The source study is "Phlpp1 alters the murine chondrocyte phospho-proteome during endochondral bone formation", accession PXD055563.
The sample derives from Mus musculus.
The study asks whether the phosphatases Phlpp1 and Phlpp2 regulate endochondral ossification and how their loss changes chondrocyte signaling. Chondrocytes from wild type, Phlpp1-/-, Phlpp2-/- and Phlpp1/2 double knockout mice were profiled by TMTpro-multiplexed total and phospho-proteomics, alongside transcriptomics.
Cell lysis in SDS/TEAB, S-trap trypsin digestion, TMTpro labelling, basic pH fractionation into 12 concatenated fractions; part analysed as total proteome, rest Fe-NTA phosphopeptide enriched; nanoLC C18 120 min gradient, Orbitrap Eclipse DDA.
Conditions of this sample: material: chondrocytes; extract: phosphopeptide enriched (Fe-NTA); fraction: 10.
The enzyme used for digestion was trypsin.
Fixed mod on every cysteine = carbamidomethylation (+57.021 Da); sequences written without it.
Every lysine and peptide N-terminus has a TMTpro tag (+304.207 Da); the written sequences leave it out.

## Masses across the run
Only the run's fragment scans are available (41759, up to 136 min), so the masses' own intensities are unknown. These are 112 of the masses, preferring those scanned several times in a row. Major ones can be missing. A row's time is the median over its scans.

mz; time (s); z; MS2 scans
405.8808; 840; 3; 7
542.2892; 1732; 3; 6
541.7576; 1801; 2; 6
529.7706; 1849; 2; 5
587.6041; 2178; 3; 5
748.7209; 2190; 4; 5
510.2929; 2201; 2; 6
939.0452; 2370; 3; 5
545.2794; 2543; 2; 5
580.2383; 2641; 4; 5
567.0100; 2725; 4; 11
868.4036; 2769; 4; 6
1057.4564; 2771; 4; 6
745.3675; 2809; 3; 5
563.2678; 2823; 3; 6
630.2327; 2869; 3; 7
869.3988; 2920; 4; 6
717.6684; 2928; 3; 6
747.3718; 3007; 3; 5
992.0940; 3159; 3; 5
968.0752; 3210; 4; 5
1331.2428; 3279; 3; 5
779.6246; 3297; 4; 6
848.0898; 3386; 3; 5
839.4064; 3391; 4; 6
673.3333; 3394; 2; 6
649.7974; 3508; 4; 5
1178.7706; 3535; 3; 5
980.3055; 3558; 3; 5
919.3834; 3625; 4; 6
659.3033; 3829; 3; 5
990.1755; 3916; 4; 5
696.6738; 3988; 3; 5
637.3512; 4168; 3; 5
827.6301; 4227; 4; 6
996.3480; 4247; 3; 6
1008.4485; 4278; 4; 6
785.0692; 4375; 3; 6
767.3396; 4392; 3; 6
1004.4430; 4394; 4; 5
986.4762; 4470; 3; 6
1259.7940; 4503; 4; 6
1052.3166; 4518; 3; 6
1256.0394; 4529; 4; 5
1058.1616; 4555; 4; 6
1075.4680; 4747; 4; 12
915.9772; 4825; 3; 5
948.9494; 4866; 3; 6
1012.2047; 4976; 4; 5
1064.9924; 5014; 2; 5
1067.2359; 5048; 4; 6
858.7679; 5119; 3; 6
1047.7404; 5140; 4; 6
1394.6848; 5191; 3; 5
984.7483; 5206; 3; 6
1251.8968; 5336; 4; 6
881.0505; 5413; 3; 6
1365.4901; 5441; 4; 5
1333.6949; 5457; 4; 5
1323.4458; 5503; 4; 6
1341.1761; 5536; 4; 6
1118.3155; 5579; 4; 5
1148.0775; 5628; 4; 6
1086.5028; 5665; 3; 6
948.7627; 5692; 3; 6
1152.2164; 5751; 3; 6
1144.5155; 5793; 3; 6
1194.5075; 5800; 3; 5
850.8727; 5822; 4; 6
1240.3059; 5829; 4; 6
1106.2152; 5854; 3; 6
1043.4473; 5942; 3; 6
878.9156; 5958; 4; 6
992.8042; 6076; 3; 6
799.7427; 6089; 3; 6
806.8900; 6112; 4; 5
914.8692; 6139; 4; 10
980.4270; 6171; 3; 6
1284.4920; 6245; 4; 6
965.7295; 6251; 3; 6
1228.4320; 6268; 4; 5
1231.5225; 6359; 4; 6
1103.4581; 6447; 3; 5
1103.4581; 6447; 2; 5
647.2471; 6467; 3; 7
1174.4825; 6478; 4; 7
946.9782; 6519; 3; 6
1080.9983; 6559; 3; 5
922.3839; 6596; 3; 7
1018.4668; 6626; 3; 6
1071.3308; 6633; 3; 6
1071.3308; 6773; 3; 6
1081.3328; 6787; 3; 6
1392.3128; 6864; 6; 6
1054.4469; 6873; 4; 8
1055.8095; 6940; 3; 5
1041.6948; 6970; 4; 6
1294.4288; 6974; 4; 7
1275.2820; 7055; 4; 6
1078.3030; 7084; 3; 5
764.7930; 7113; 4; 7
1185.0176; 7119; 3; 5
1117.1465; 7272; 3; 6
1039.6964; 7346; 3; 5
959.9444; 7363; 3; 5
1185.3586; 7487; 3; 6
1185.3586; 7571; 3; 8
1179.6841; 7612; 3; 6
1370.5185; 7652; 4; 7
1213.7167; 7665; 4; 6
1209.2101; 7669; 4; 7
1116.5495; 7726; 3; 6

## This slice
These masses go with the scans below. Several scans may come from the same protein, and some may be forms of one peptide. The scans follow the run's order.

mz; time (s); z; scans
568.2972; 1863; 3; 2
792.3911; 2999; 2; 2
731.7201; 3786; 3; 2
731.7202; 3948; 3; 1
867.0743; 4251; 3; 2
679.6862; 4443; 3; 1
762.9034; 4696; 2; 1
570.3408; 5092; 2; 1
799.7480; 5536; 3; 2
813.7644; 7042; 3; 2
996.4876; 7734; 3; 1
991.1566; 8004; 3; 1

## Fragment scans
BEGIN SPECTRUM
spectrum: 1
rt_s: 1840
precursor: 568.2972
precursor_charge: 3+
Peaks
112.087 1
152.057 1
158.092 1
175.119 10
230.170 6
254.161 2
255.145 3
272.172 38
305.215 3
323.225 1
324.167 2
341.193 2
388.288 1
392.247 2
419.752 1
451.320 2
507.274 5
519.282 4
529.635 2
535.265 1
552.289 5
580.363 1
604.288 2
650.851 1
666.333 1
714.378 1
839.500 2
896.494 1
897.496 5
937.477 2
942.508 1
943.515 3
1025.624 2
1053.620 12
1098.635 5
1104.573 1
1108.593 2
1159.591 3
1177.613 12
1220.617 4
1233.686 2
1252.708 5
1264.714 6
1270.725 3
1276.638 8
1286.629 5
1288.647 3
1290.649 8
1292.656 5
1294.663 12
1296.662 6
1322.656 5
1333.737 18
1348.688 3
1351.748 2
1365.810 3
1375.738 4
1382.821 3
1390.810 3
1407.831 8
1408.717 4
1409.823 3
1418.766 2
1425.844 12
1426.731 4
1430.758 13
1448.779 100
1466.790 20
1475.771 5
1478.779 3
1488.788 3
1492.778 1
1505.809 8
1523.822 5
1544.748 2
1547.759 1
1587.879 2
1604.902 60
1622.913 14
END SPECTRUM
Annotation:
imm. R-NH3	112.09
y1-NH3	158.09
y1	175.12
y2-H2O	254.16
y2-NH3	255.15
y2	272.17
cleaved tag	305.22
y3-H3PO4	341.19
b1	392.25
b2	507.27
y5-H3PO4	552.29
y6-H3PO4	666.33
a4	1025.62
b4	1053.62
y7-H3PO4	1098.64
b6	1264.71
b7-H3PO4	1333.74
Possible sequences: {"SDKNPNS[Phospho]PR": "99%"}
From: Ataxin-7-like protein 3 (Atxn7l3, A2AWT3)

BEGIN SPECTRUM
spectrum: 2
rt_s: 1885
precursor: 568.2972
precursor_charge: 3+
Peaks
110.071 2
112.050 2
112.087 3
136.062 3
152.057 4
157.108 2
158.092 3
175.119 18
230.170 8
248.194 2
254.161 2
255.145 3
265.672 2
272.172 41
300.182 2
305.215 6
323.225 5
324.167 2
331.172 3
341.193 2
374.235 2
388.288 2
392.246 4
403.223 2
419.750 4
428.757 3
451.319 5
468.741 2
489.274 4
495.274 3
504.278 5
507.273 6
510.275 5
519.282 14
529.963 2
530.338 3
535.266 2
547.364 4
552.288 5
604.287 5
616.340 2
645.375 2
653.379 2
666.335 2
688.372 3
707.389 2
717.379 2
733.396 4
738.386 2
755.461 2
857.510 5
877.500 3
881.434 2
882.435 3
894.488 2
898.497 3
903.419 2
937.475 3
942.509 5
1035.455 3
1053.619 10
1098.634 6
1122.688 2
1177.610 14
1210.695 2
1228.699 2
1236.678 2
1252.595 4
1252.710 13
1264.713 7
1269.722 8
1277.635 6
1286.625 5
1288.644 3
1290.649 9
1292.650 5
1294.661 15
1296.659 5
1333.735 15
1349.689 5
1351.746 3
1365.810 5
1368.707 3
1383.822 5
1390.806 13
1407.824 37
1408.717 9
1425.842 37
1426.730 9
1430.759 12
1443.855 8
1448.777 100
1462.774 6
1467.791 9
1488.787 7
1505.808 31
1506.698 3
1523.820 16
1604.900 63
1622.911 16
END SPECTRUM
The same precursor as scan 1. The peaks in common include that scan's b1, b2, b4, b6, y1 and y2.
Annotation:
imm. R-NH3	112.09
y1-H2O	157.11
y1-NH3	158.09
y1	175.12
y2-H2O	254.16
y2-NH3	255.15
y2	272.17
cleaved tag	305.22
y3-H3PO4	341.19
b1	392.25
b2	507.27
y5-H3PO4	552.29
y6-H3PO4	666.34
b4	1053.62
y7-H3PO4	1098.63
b6	1264.71
b7-H3PO4	1333.74
Possible sequences: {"SDKNPNS[Phospho]PR": "99%"}
From: Ataxin-7-like protein 3 (Atxn7l3, A2AWT3)

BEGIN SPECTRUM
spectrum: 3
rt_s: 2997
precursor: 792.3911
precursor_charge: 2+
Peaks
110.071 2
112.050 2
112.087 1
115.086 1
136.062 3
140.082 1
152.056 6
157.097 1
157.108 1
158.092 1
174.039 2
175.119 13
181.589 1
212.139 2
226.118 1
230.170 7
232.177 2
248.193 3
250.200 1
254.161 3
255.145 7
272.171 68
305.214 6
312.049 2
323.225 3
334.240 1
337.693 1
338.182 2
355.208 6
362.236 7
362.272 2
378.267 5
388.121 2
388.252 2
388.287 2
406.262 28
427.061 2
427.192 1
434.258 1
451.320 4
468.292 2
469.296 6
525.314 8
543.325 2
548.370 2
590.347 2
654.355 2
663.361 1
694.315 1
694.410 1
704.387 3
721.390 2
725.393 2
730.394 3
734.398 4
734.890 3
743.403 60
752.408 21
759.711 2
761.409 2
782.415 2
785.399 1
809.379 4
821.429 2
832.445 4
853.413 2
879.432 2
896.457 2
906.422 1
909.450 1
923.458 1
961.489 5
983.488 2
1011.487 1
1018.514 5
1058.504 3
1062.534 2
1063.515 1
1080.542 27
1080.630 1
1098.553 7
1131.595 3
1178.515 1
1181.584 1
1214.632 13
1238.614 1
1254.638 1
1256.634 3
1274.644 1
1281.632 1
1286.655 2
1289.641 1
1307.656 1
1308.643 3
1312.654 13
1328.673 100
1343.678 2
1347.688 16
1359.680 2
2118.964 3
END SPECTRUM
Annotation:
imm. R-NH3	112.09
y1-H2O	157.11
y1-NH3	158.09
y1	175.12
y2-H2O	254.16
y2-NH3	255.15
y2	272.17
cleaved tag	305.21
y3-H3PO4	355.21
a1	378.27
b1	406.26
internal PSNGA	427.19
y4-H3PO4	468.29
y5-H3PO4	525.31
b3	590.35
y6-H3PO4	654.36
b4	704.39
y7-H3PO4	725.39
precursor-H3PO4++	743.40
b5	761.41
y8-H3PO4	782.42
b6	832.45
y9-H3PO4	896.46
b7	961.49
y10-H3PO4	983.49
b8	1018.51
y11-H3PO4	1080.54
b9	1131.60
y11	1178.52
b10-H3PO4	1214.63
Possible sequences: {"TPSNGAEGLT[Phospho]PR": "99%"}
From: Cell division cycle 5-like protein (Cdc5l, Q6A068)

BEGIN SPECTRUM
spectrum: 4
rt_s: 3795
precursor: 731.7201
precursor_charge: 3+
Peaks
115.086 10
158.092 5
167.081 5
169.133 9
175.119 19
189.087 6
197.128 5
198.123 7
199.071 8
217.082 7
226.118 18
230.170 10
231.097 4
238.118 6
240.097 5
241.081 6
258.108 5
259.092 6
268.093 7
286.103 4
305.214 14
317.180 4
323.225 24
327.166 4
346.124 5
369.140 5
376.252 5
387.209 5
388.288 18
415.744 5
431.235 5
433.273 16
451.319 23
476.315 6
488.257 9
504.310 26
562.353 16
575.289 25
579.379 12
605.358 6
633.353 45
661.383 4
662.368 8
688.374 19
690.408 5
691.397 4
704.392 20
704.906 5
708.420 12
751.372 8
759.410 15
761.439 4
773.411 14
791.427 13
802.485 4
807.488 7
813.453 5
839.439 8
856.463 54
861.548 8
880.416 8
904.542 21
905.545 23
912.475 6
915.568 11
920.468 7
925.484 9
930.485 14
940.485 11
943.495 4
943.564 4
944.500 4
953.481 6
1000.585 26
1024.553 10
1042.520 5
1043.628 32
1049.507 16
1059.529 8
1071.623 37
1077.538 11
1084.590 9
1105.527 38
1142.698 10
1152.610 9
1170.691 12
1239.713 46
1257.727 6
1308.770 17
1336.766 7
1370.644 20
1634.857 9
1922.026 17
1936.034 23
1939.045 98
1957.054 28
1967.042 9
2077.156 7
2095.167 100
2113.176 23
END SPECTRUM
Annotation:
y1-NH3	158.09
y1	175.12
internal PAG	226.12
cleaved tag	305.21
b6++	415.74
y4	431.24
y5	488.26
y6	575.29
y14-H3PO4++	633.35
y7	688.37
y8	759.41
b6-NH3	813.45
y9-NH3	839.44
y9	856.46
a7	915.57
y10-H3PO4	925.48
b7	943.56
b8	1000.59
y11-H3PO4	1024.55
a9	1043.63
b9	1071.62
a10	1142.70
y13-H3PO4	1152.61
b10	1170.69
b11-H3PO4	1239.71
b12-H3PO4	1336.77
y19-H3PO4	1634.86
Possible sequences: {"RPAGGSLGAVS[Phospho]PALSGGQAR": "99%"}
From: Ras-related protein Rab-12 (Rab12, P35283)

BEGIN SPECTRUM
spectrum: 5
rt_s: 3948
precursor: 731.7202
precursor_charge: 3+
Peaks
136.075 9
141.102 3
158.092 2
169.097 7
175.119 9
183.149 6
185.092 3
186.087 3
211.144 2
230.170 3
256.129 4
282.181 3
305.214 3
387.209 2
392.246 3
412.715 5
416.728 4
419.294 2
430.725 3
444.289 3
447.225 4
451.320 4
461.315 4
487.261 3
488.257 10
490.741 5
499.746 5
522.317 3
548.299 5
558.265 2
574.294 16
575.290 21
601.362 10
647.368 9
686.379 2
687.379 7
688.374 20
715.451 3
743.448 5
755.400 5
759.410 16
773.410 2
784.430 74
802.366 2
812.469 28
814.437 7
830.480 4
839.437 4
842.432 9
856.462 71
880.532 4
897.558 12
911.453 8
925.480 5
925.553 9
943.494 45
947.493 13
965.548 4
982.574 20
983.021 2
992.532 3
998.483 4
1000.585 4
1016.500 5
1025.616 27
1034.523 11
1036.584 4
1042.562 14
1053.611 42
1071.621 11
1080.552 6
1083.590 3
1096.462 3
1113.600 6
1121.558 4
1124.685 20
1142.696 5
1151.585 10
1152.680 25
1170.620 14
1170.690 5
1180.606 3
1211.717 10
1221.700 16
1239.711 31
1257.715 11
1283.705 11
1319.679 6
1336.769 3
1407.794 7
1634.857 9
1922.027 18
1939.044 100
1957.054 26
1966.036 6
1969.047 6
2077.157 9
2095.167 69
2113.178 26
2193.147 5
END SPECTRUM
Same precursor as scan 4, but 3 min later. A modification may sit on another residue here, which would move the fragments between the two sites. Recurring here: that scan's y1, y5, y6, y7, y8 and y9.
Annotation:
y1-NH3	158.09
y1	175.12
internal AGG	186.09
internal SPA	256.13
internal PAL	282.18
cleaved tag	305.21
b1	461.32
y5	488.26
y12-H2O++	548.30
y6-NH3	558.27
y6	575.29
y7	688.37
a5	715.45
b5	743.45
y8	759.41
b6-H3PO4	812.47
y9-NH3	839.44
y9	856.46
y10-H2O	925.48
b7-H3PO4	925.55
y10	943.49
b8-H3PO4	982.57
y11	1042.56
b9-H3PO4	1053.61
b8	1080.55
y12	1113.60
b9	1151.59
b10-H3PO4	1152.68
y13	1170.62
b11-H3PO4	1239.71
y14	1283.71
b11-H2O	1319.68
b12-H3PO4	1336.77
b13-H3PO4	1407.79
y19-H3PO4	1634.86
precursor	2193.15
Possible sequences: {"RPAGGS[Phospho]LGAVSPALSGGQAR": "99%"}
From: Ras-related protein Rab-12 (Rab12, P35283)

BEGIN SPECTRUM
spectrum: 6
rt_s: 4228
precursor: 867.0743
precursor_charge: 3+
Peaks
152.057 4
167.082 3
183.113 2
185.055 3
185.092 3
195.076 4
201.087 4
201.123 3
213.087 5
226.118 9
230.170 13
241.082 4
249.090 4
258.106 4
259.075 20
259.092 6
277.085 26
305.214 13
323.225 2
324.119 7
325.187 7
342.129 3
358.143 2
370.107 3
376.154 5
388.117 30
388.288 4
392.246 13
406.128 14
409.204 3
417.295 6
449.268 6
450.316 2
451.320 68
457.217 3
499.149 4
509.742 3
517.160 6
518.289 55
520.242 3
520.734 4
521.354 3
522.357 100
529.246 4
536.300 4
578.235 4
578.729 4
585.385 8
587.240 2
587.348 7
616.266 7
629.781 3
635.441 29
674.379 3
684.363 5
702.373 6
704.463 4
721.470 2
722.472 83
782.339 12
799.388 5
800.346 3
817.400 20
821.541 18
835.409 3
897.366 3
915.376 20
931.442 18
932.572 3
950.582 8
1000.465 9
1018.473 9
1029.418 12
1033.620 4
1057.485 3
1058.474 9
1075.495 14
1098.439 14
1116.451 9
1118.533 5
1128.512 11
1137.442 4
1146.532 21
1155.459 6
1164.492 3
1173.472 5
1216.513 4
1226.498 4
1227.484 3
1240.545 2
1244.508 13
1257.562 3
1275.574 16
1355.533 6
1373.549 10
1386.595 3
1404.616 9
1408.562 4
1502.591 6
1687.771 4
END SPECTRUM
Annotation:
internal PS-H2O	167.08
internal SL-H2O	183.11
internal PS	185.09
internal AE	201.09
internal SL	201.12
internal EE-H2O	241.08
internal EM[Oxidation]-CO	249.09
internal GAE	258.11
internal EM[Oxidation]-H2O	259.08
internal EE	259.09
internal EM[Oxidation]	277.09
cleaved tag	305.21
internal M[Oxidation]EV-H2O	358.14
internal M[Oxidation]EV	376.15
internal EEM[Oxidation]-H2O	388.12
b1	392.25
internal EEM[Oxidation]	406.13
b2	449.27
y1	451.32
b3-H3PO4	518.29
y2	522.36
b3	616.27
y3	635.44
b5-H3PO4	702.37
y4-H2O	704.46
y4	722.47
b5-H2O	782.34
b5	800.35
b6-H3PO4	817.40
y5	821.54
b6-H2O	897.37
b6	915.38
b7-H3PO4	931.44
y6-H2O	932.57
y6	950.58
b8-H3PO4	1018.47
b7	1029.42
y7-CH4SO	1033.62
b9-H3PO4	1075.50
b8-H2O	1098.44
b8	1116.45
b10-H3PO4	1146.53
b9-H2O	1155.46
b9	1173.47
a10	1216.51
b10-H2O	1226.50
b10-NH3	1227.48
b10	1244.51
b11-H3PO4	1275.57
b11-H2O	1355.53
b11	1373.55
b12-H3PO4	1404.62
b12	1502.59
Possible sequences: {"SGS[Phospho]PSDNSGAEEM[Oxidation]EVSLAK": "99%"}
From: RAC-alpha serine/threonine-protein kinase (Akt1, P31750)

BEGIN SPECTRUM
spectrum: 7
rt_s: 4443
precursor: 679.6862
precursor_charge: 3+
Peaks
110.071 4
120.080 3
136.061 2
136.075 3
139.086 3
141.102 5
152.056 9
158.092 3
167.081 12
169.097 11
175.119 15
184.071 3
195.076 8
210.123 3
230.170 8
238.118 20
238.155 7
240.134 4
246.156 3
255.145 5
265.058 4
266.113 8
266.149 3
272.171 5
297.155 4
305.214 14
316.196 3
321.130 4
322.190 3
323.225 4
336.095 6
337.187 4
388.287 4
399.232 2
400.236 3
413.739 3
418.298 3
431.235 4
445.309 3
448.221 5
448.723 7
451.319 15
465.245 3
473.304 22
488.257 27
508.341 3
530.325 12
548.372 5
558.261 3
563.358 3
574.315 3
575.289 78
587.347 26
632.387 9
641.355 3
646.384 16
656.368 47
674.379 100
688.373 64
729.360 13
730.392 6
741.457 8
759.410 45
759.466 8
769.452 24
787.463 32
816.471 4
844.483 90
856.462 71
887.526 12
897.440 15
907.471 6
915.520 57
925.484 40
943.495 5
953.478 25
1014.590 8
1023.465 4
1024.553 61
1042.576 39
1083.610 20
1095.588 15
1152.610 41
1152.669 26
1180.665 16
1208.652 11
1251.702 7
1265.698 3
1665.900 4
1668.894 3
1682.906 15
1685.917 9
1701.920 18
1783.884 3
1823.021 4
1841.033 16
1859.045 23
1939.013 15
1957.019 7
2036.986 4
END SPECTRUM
Relative to scan 4, the neutral mass is about 156.10 Da lighter. Recurring here: scan 4's y1, y4, y5, y6, y7, y8 and y9. Shifted by that mass: scan 4's b7 to 787.46 (b6 here), b8 to 844.48 (b7 here), b9 to 915.52 (b8 here), b10 to 1014.59 (b9 here).
Annotation:
internal PA-CO	141.10
y1-NH3	158.09
internal PA	169.10
y1	175.12
y2	246.16
internal S[Phospho]P	265.06
cleaved tag	305.21
internal S[Phospho]PA	336.10
y4	431.24
a2	445.31
b2	473.30
y5	488.26
b3	530.33
y6-NH3	558.26
y6	575.29
b4	587.35
a5	646.38
b5-H2O	656.37
b5	674.38
y7	688.37
y8	759.41
a6	759.47
b6-H2O	769.45
b6	787.46
b7	844.48
y9	856.46
a8	887.53
b8	915.52
y10-H3PO4	925.48
b9	1014.59
y10	1023.47
y11-H3PO4	1024.55
b10-H3PO4	1083.61
y12-H3PO4	1095.59
y13-H3PO4	1152.61
b11-H3PO4	1180.67
b12-H3PO4	1251.70
y14-H3PO4	1265.70
Possible sequences: {"PAGGSLGAVS[Phospho]PALSGGQAR": "99%"}
From: Ras-related protein Rab-12 (Rab12, P35283)

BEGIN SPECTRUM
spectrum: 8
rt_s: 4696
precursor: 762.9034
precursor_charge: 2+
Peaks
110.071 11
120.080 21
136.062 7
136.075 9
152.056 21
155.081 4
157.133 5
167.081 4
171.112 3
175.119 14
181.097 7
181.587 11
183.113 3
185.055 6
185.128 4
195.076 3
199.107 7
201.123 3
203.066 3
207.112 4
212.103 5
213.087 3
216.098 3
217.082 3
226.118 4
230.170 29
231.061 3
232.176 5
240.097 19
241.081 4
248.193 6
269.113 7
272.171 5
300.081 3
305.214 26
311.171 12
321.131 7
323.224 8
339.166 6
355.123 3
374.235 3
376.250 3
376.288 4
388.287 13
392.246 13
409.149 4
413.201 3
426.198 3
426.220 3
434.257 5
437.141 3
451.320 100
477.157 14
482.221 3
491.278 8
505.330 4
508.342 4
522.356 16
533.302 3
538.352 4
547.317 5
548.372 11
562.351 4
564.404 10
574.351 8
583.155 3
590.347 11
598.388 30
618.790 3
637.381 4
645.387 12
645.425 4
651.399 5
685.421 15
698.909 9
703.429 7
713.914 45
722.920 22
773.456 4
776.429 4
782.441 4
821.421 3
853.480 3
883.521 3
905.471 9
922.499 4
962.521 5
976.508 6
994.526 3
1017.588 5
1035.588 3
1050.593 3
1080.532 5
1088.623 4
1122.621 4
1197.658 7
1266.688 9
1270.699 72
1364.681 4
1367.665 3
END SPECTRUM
Annotation:
cleaved tag	305.21
b1	392.25
y1	451.32
b2	505.33
y2	522.36
b3-H3PO4	574.35
b4-H3PO4	645.39
y3	651.40
precursor-H3PO4++	713.91
b5-H3PO4	776.43
y4	782.44
y5	853.48
b6-H3PO4	905.47
y6-H3PO4	922.50
b7-H3PO4	976.51
y7-H3PO4	1035.59
Possible sequences: {"SLS[Phospho]AMEAK": "99%"}
From: Alanine--tRNA ligase, cytoplasmic (Aars1, Q8BGQ7)

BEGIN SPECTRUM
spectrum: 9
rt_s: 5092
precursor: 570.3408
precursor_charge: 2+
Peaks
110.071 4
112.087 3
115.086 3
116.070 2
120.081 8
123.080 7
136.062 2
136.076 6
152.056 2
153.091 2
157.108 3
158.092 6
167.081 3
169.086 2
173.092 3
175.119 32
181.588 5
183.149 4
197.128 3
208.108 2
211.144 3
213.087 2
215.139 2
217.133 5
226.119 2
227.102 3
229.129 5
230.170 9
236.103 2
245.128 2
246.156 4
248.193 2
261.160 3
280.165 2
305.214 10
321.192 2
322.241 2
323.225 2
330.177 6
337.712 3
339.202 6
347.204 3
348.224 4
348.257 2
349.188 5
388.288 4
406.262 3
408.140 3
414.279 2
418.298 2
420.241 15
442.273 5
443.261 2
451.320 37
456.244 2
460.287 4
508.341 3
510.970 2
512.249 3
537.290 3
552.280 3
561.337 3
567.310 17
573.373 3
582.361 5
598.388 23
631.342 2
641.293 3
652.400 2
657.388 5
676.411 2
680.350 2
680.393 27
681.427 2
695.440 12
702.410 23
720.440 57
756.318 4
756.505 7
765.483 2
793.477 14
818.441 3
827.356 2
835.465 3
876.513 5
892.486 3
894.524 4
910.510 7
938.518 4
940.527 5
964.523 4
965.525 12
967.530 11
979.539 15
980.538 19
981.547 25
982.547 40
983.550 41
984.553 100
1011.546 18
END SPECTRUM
Annotation:
imm. R-NH3	112.09
imm. F	120.08
y1-H2O	157.11
y1-NH3	158.09
y1	175.12
y2-NH3	229.13
y2	246.16
cleaved tag	305.21
y3-NH3	330.18
y3	347.20
b1	420.24
y4-H2O	442.27
y4-NH3	443.26
y4	460.29
precursor-H2O++	561.34
b2	567.31
y5	573.37
a3	652.40
b3	680.39
y6	720.44
a4	765.48
b4	793.48
b5-H2O	876.51
b5	894.52
Possible sequences: {"DFLLTAR": "99%"}
From: Large ribosomal subunit protein eL38 (Rpl38, Q9JJI8)

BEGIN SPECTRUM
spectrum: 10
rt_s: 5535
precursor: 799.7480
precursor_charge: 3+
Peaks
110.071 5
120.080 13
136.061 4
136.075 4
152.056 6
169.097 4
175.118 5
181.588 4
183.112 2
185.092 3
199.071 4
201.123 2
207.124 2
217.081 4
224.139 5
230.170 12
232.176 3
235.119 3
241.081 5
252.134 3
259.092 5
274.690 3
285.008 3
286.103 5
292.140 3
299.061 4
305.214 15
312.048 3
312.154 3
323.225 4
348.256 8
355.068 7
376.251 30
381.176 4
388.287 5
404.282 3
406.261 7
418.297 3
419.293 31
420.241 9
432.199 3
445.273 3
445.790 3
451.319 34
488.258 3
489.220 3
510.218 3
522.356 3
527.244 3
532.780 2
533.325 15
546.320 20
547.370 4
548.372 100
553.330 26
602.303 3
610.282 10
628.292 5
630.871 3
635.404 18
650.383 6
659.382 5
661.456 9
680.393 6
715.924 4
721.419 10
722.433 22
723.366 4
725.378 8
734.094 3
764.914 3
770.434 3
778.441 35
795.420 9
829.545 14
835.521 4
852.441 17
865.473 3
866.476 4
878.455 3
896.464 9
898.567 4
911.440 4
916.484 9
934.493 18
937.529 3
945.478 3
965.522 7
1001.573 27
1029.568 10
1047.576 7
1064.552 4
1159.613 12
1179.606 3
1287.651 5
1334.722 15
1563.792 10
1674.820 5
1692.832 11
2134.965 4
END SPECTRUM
Annotation:
imm. F	120.08
y2++	274.69
cleaved tag	305.21
b1	406.26
y1	451.32
y2	548.37
b2	553.33
y3	635.40
b3	650.38
b4	721.42
y4	722.43
b5	778.44
y5	835.52
b6	865.47
b6 M+1	866.48
b7-H3PO4	934.49
b8-H3PO4	1047.58
Possible sequences: {"TFPAGSS[Phospho]LEEASLSSPK as its M+1 isotope": "80%", "TFPAGSSLEEAS[Phospho]LSSPK as its M+1 isotope": "20%"}
The peaks do not settle the modification site.
From: HEAT repeat-containing protein 6 (Heatr6, Q6P1G0)

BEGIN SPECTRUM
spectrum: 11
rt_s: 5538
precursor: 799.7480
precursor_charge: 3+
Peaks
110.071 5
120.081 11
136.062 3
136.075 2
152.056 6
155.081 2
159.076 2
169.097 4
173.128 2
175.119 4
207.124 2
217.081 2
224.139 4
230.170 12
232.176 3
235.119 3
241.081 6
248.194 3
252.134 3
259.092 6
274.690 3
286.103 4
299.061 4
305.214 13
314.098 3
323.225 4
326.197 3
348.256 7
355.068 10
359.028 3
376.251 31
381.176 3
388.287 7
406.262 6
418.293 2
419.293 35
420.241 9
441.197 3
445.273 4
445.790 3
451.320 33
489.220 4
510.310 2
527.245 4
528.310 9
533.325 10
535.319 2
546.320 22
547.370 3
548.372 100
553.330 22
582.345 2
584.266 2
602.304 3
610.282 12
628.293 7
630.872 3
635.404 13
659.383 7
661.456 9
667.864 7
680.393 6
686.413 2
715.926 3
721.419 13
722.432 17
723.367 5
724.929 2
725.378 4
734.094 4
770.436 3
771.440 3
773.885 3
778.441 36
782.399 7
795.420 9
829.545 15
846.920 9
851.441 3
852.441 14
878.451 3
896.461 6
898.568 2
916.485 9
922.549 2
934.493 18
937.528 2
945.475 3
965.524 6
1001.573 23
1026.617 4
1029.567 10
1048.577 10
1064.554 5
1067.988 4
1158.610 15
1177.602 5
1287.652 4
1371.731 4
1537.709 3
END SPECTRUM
Annotation:
imm. F	120.08
y2++	274.69
cleaved tag	305.21
b1	406.26
y1	451.32
b2-H2O	535.32
y2	548.37
b2	553.33
y3	635.40
b4	721.42
y4	722.43
b5	778.44
y6	922.55
b7-H3PO4	934.49
Possible sequences: {"TFPAGSS[Phospho]LEEASLSSPK as its M+1 isotope": "60%", "TFPAGS[Phospho]SLEEASLSSPK as its M+1 isotope": "30%", "TFPAGSSLEEAS[Phospho]LSSPK as its M+1 isotope": "5%"}
The peaks do not settle the modification site.
From: HEAT repeat-containing protein 6 (Heatr6, Q6P1G0)

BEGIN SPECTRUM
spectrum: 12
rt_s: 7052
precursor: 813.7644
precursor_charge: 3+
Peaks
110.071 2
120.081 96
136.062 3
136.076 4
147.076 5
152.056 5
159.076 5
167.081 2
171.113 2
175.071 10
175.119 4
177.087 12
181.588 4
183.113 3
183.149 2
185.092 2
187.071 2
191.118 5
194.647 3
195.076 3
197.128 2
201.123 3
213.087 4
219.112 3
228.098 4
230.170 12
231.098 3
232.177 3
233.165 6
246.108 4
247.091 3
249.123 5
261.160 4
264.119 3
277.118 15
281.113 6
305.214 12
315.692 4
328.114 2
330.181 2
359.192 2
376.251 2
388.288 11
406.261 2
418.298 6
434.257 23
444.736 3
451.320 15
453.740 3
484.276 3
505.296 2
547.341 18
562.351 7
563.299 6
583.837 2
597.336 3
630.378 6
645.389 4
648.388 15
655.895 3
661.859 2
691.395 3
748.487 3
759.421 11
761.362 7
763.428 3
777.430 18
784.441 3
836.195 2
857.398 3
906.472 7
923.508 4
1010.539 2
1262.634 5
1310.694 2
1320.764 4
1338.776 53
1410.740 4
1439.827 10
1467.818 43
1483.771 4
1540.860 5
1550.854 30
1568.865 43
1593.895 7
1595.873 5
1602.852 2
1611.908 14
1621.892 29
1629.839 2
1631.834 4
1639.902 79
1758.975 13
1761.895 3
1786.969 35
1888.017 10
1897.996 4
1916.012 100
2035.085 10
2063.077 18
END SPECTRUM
Annotation:
imm. F	120.08
internal SS-CO	147.08
y2-H2O	159.08
internal SS	175.07
y2	177.09
internal LS-H2O	183.11
internal AF-CO	191.12
internal LS	201.12
internal TE-H2O	213.09
internal AF	219.11
internal TE	231.10
internal FL-CO	233.17
y3-H2O	246.11
internal FE-CO	249.12
internal FL	261.16
y3	264.12
internal FE	277.12
cleaved tag	305.21
y4-H2O	359.19
a1	406.26
b1	434.26
b2	547.34
internal EK	562.35
b3-H2O	630.38
b3	648.39
internal EEK	691.40
b4-H2O	759.42
b4	777.43
b5	906.47
b6-H2O	1320.76
b6	1338.78
a7	1439.83
b7	1467.82
b8-H2O	1550.85
b8	1568.87
a9	1611.91
b9-H2O	1621.89
b9	1639.90
a10	1758.98
b10	1786.97
a11	1888.02
b11-H2O	1898.00
b11	1916.01
a12	2035.09
b12	2063.08
Possible sequences: {"ELTEEKETAFEFLSSA": "99%"}
From: Malate dehydrogenase, cytoplasmic (Mdh1, P14152)

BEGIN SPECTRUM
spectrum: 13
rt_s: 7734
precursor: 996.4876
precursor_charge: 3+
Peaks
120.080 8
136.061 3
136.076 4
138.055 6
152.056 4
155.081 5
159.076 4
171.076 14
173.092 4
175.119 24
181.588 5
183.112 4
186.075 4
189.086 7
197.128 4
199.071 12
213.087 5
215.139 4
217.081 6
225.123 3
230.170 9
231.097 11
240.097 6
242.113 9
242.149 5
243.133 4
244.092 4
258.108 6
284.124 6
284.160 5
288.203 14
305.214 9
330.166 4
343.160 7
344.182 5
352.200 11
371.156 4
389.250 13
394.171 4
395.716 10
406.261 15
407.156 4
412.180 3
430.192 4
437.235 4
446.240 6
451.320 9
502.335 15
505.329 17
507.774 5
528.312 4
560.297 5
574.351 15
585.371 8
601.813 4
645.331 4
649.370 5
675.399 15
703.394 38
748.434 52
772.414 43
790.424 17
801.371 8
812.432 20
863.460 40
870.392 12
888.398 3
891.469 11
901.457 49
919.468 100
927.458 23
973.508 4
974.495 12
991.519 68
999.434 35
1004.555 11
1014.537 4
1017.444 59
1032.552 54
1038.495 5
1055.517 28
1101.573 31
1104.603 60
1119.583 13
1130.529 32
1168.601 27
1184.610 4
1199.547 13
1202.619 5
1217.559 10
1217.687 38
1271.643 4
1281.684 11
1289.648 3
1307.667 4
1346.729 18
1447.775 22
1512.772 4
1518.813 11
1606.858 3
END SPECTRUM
Annotation:
imm. Y	136.08
internal AT-H2O	155.08
internal SA	159.08
internal ST-H2O	171.08
internal AT	173.09
y1	175.12
internal ST	189.09
internal LT-H2O	197.13
internal ES-H2O	199.07
internal TE-H2O	213.09
internal LT	215.14
internal ES	217.08
internal EL-H2O	225.12
internal TE	231.10
internal LQ	242.15
internal EL	243.13
internal QD	244.09
y2	288.20
cleaved tag	305.21
internal SEL	330.17
internal TEL	344.18
y3	389.25
b1	406.26
internal QDY	407.16
y4	502.34
b2	505.33
b3-H3PO4	574.35
y5-CH4SO	585.37
y5	649.37
b4-H3PO4	703.39
y6-CH4SO	748.43
b5-H3PO4	790.42
b4	801.37
y6	812.43
y7-CH4SO	863.46
b5-H2O	870.39
b5	888.40
b6-H3PO4	919.47
y7	927.46
y8-CH4SO	991.52
b6-H2O	999.43
b6	1017.44
b7-H3PO4	1032.55
y8-NH3	1038.50
y8	1055.52
y9-CH4SO	1104.60
b8-H3PO4	1119.58
b7	1130.53
y9	1168.60
b8-H2O	1199.55
b8	1217.56
y10-CH4SO	1217.69
y10	1281.68
b10-H3PO4	1307.67
y11-CH4SO	1346.73
y12-CH4SO	1447.78
y13-CH4SO	1518.81
Possible sequences: {"TVS[Phospho]ESELSTSATELLQDYM[Oxidation]LTLR": "99%"}
From: Cerebral cavernous malformations protein 2 homolog (Ccm2, Q8K2Y9)

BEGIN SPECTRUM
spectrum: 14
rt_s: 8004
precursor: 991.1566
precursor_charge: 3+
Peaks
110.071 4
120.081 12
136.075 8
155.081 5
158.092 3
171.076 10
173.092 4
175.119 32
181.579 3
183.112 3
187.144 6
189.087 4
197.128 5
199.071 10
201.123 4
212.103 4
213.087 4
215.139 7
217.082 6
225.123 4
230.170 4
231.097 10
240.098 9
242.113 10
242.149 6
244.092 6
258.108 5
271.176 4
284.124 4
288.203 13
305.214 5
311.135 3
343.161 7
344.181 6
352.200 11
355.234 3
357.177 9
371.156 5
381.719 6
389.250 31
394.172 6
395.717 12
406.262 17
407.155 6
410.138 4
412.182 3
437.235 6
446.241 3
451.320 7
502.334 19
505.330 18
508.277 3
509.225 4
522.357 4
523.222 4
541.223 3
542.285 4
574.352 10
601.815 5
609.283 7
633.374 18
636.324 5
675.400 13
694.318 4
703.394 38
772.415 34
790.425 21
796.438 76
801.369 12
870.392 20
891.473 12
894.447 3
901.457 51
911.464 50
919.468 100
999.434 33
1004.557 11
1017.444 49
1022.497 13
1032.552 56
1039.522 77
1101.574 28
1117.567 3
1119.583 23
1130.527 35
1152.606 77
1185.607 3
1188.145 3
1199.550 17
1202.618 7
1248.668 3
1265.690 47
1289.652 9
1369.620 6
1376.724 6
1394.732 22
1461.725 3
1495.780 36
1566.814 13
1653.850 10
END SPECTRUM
Against scan 13, this peptide measures about 15.99 Da lighter. Recurring here: scan 13's b2, b4, b6, b7, y1, y2, y3 and y4. Shifted by that mass: that scan's y5 to 633.37, y6 to 796.44, y7 to 911.46, y8 to 1039.52, y9 to 1152.61.
Annotation:
imm. Y	136.08
internal AT-H2O	155.08
y1-NH3	158.09
internal ST-H2O	171.08
internal AT	173.09
y1	175.12
internal LS-H2O	183.11
internal LT-CO	187.14
internal ST	189.09
internal LT-H2O	197.13
internal ES-H2O	199.07
internal LS	201.12
internal TE-H2O	213.09
internal LT	215.14
internal ES	217.08
internal TE	231.10
internal LQ	242.15
internal QD	244.09
y2-NH3	271.18
y2	288.20
cleaved tag	305.21
internal TEL	344.18
internal LLQ	355.23
internal LQD	357.18
y3	389.25
b1	406.26
internal QDY	407.16
internal DYM	410.14
y4	502.33
b2	505.33
internal DYML	523.22
b3-H3PO4	574.35
y5	633.37
b4-H3PO4	703.39
b5-H3PO4	790.43
y6	796.44
b4	801.37
b5-H2O	870.39
y7	911.46
b6-H3PO4	919.47
b6-H2O	999.43
b6	1017.44
y8-NH3	1022.50
b7-H3PO4	1032.55
y8	1039.52
b8-H3PO4	1119.58
b7	1130.53
y9	1152.61
b8-H2O	1199.55
y10-NH3	1248.67
y10	1265.69
y11-H2O	1376.72
y11	1394.73
y12	1495.78
y13	1566.81
y14	1653.85
Possible sequences: {"TVS[Phospho]ESELSTSATELLQDYMLTLR": "99%"}
From: Cerebral cavernous malformations protein 2 homolog (Ccm2, Q8K2Y9)

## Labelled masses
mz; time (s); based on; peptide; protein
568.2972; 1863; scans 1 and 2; SDKNPNS[Phospho]PR; Atxn7l3
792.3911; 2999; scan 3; TPSNGAEGLT[Phospho]PR; Cdc5l
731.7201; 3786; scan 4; RPAGGSLGAVS[Phospho]PALSGGQAR; Rab12
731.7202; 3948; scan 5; RPAGGS[Phospho]LGAVSPALSGGQAR; Rab12
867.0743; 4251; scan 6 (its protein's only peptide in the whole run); SGS[Phospho]PSDNSGAEEM[Oxidation]EVSLAK; Akt1 (rests on one peptide)
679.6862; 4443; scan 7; PAGGSLGAVS[Phospho]PALSGGQAR; Rab12
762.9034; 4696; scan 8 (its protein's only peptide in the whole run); SLS[Phospho]AMEAK; Aars1 (rests on one peptide)
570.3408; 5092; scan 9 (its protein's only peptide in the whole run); DFLLTAR; Rpl38 (rests on one peptide)
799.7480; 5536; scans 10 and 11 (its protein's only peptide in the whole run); TFPAGSS[Phospho]LEEASLSSPK as its M+1 isotope (site uncertain); Heatr6 (rests on one peptide)
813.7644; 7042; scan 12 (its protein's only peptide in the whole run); ELTEEKETAFEFLSSA; Mdh1 (rests on one peptide)
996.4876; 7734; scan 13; TVS[Phospho]ESELSTSATELLQDYM[Oxidation]LTLR; Ccm2
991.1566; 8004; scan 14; TVS[Phospho]ESELSTSATELLQDYMLTLR; Ccm2

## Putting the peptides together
- Scans 4, 5 and 7: 2 peptides of Ras-related protein Rab-12 (Rab12, P35283). These scans cover residues 10-29 of its 243 residues.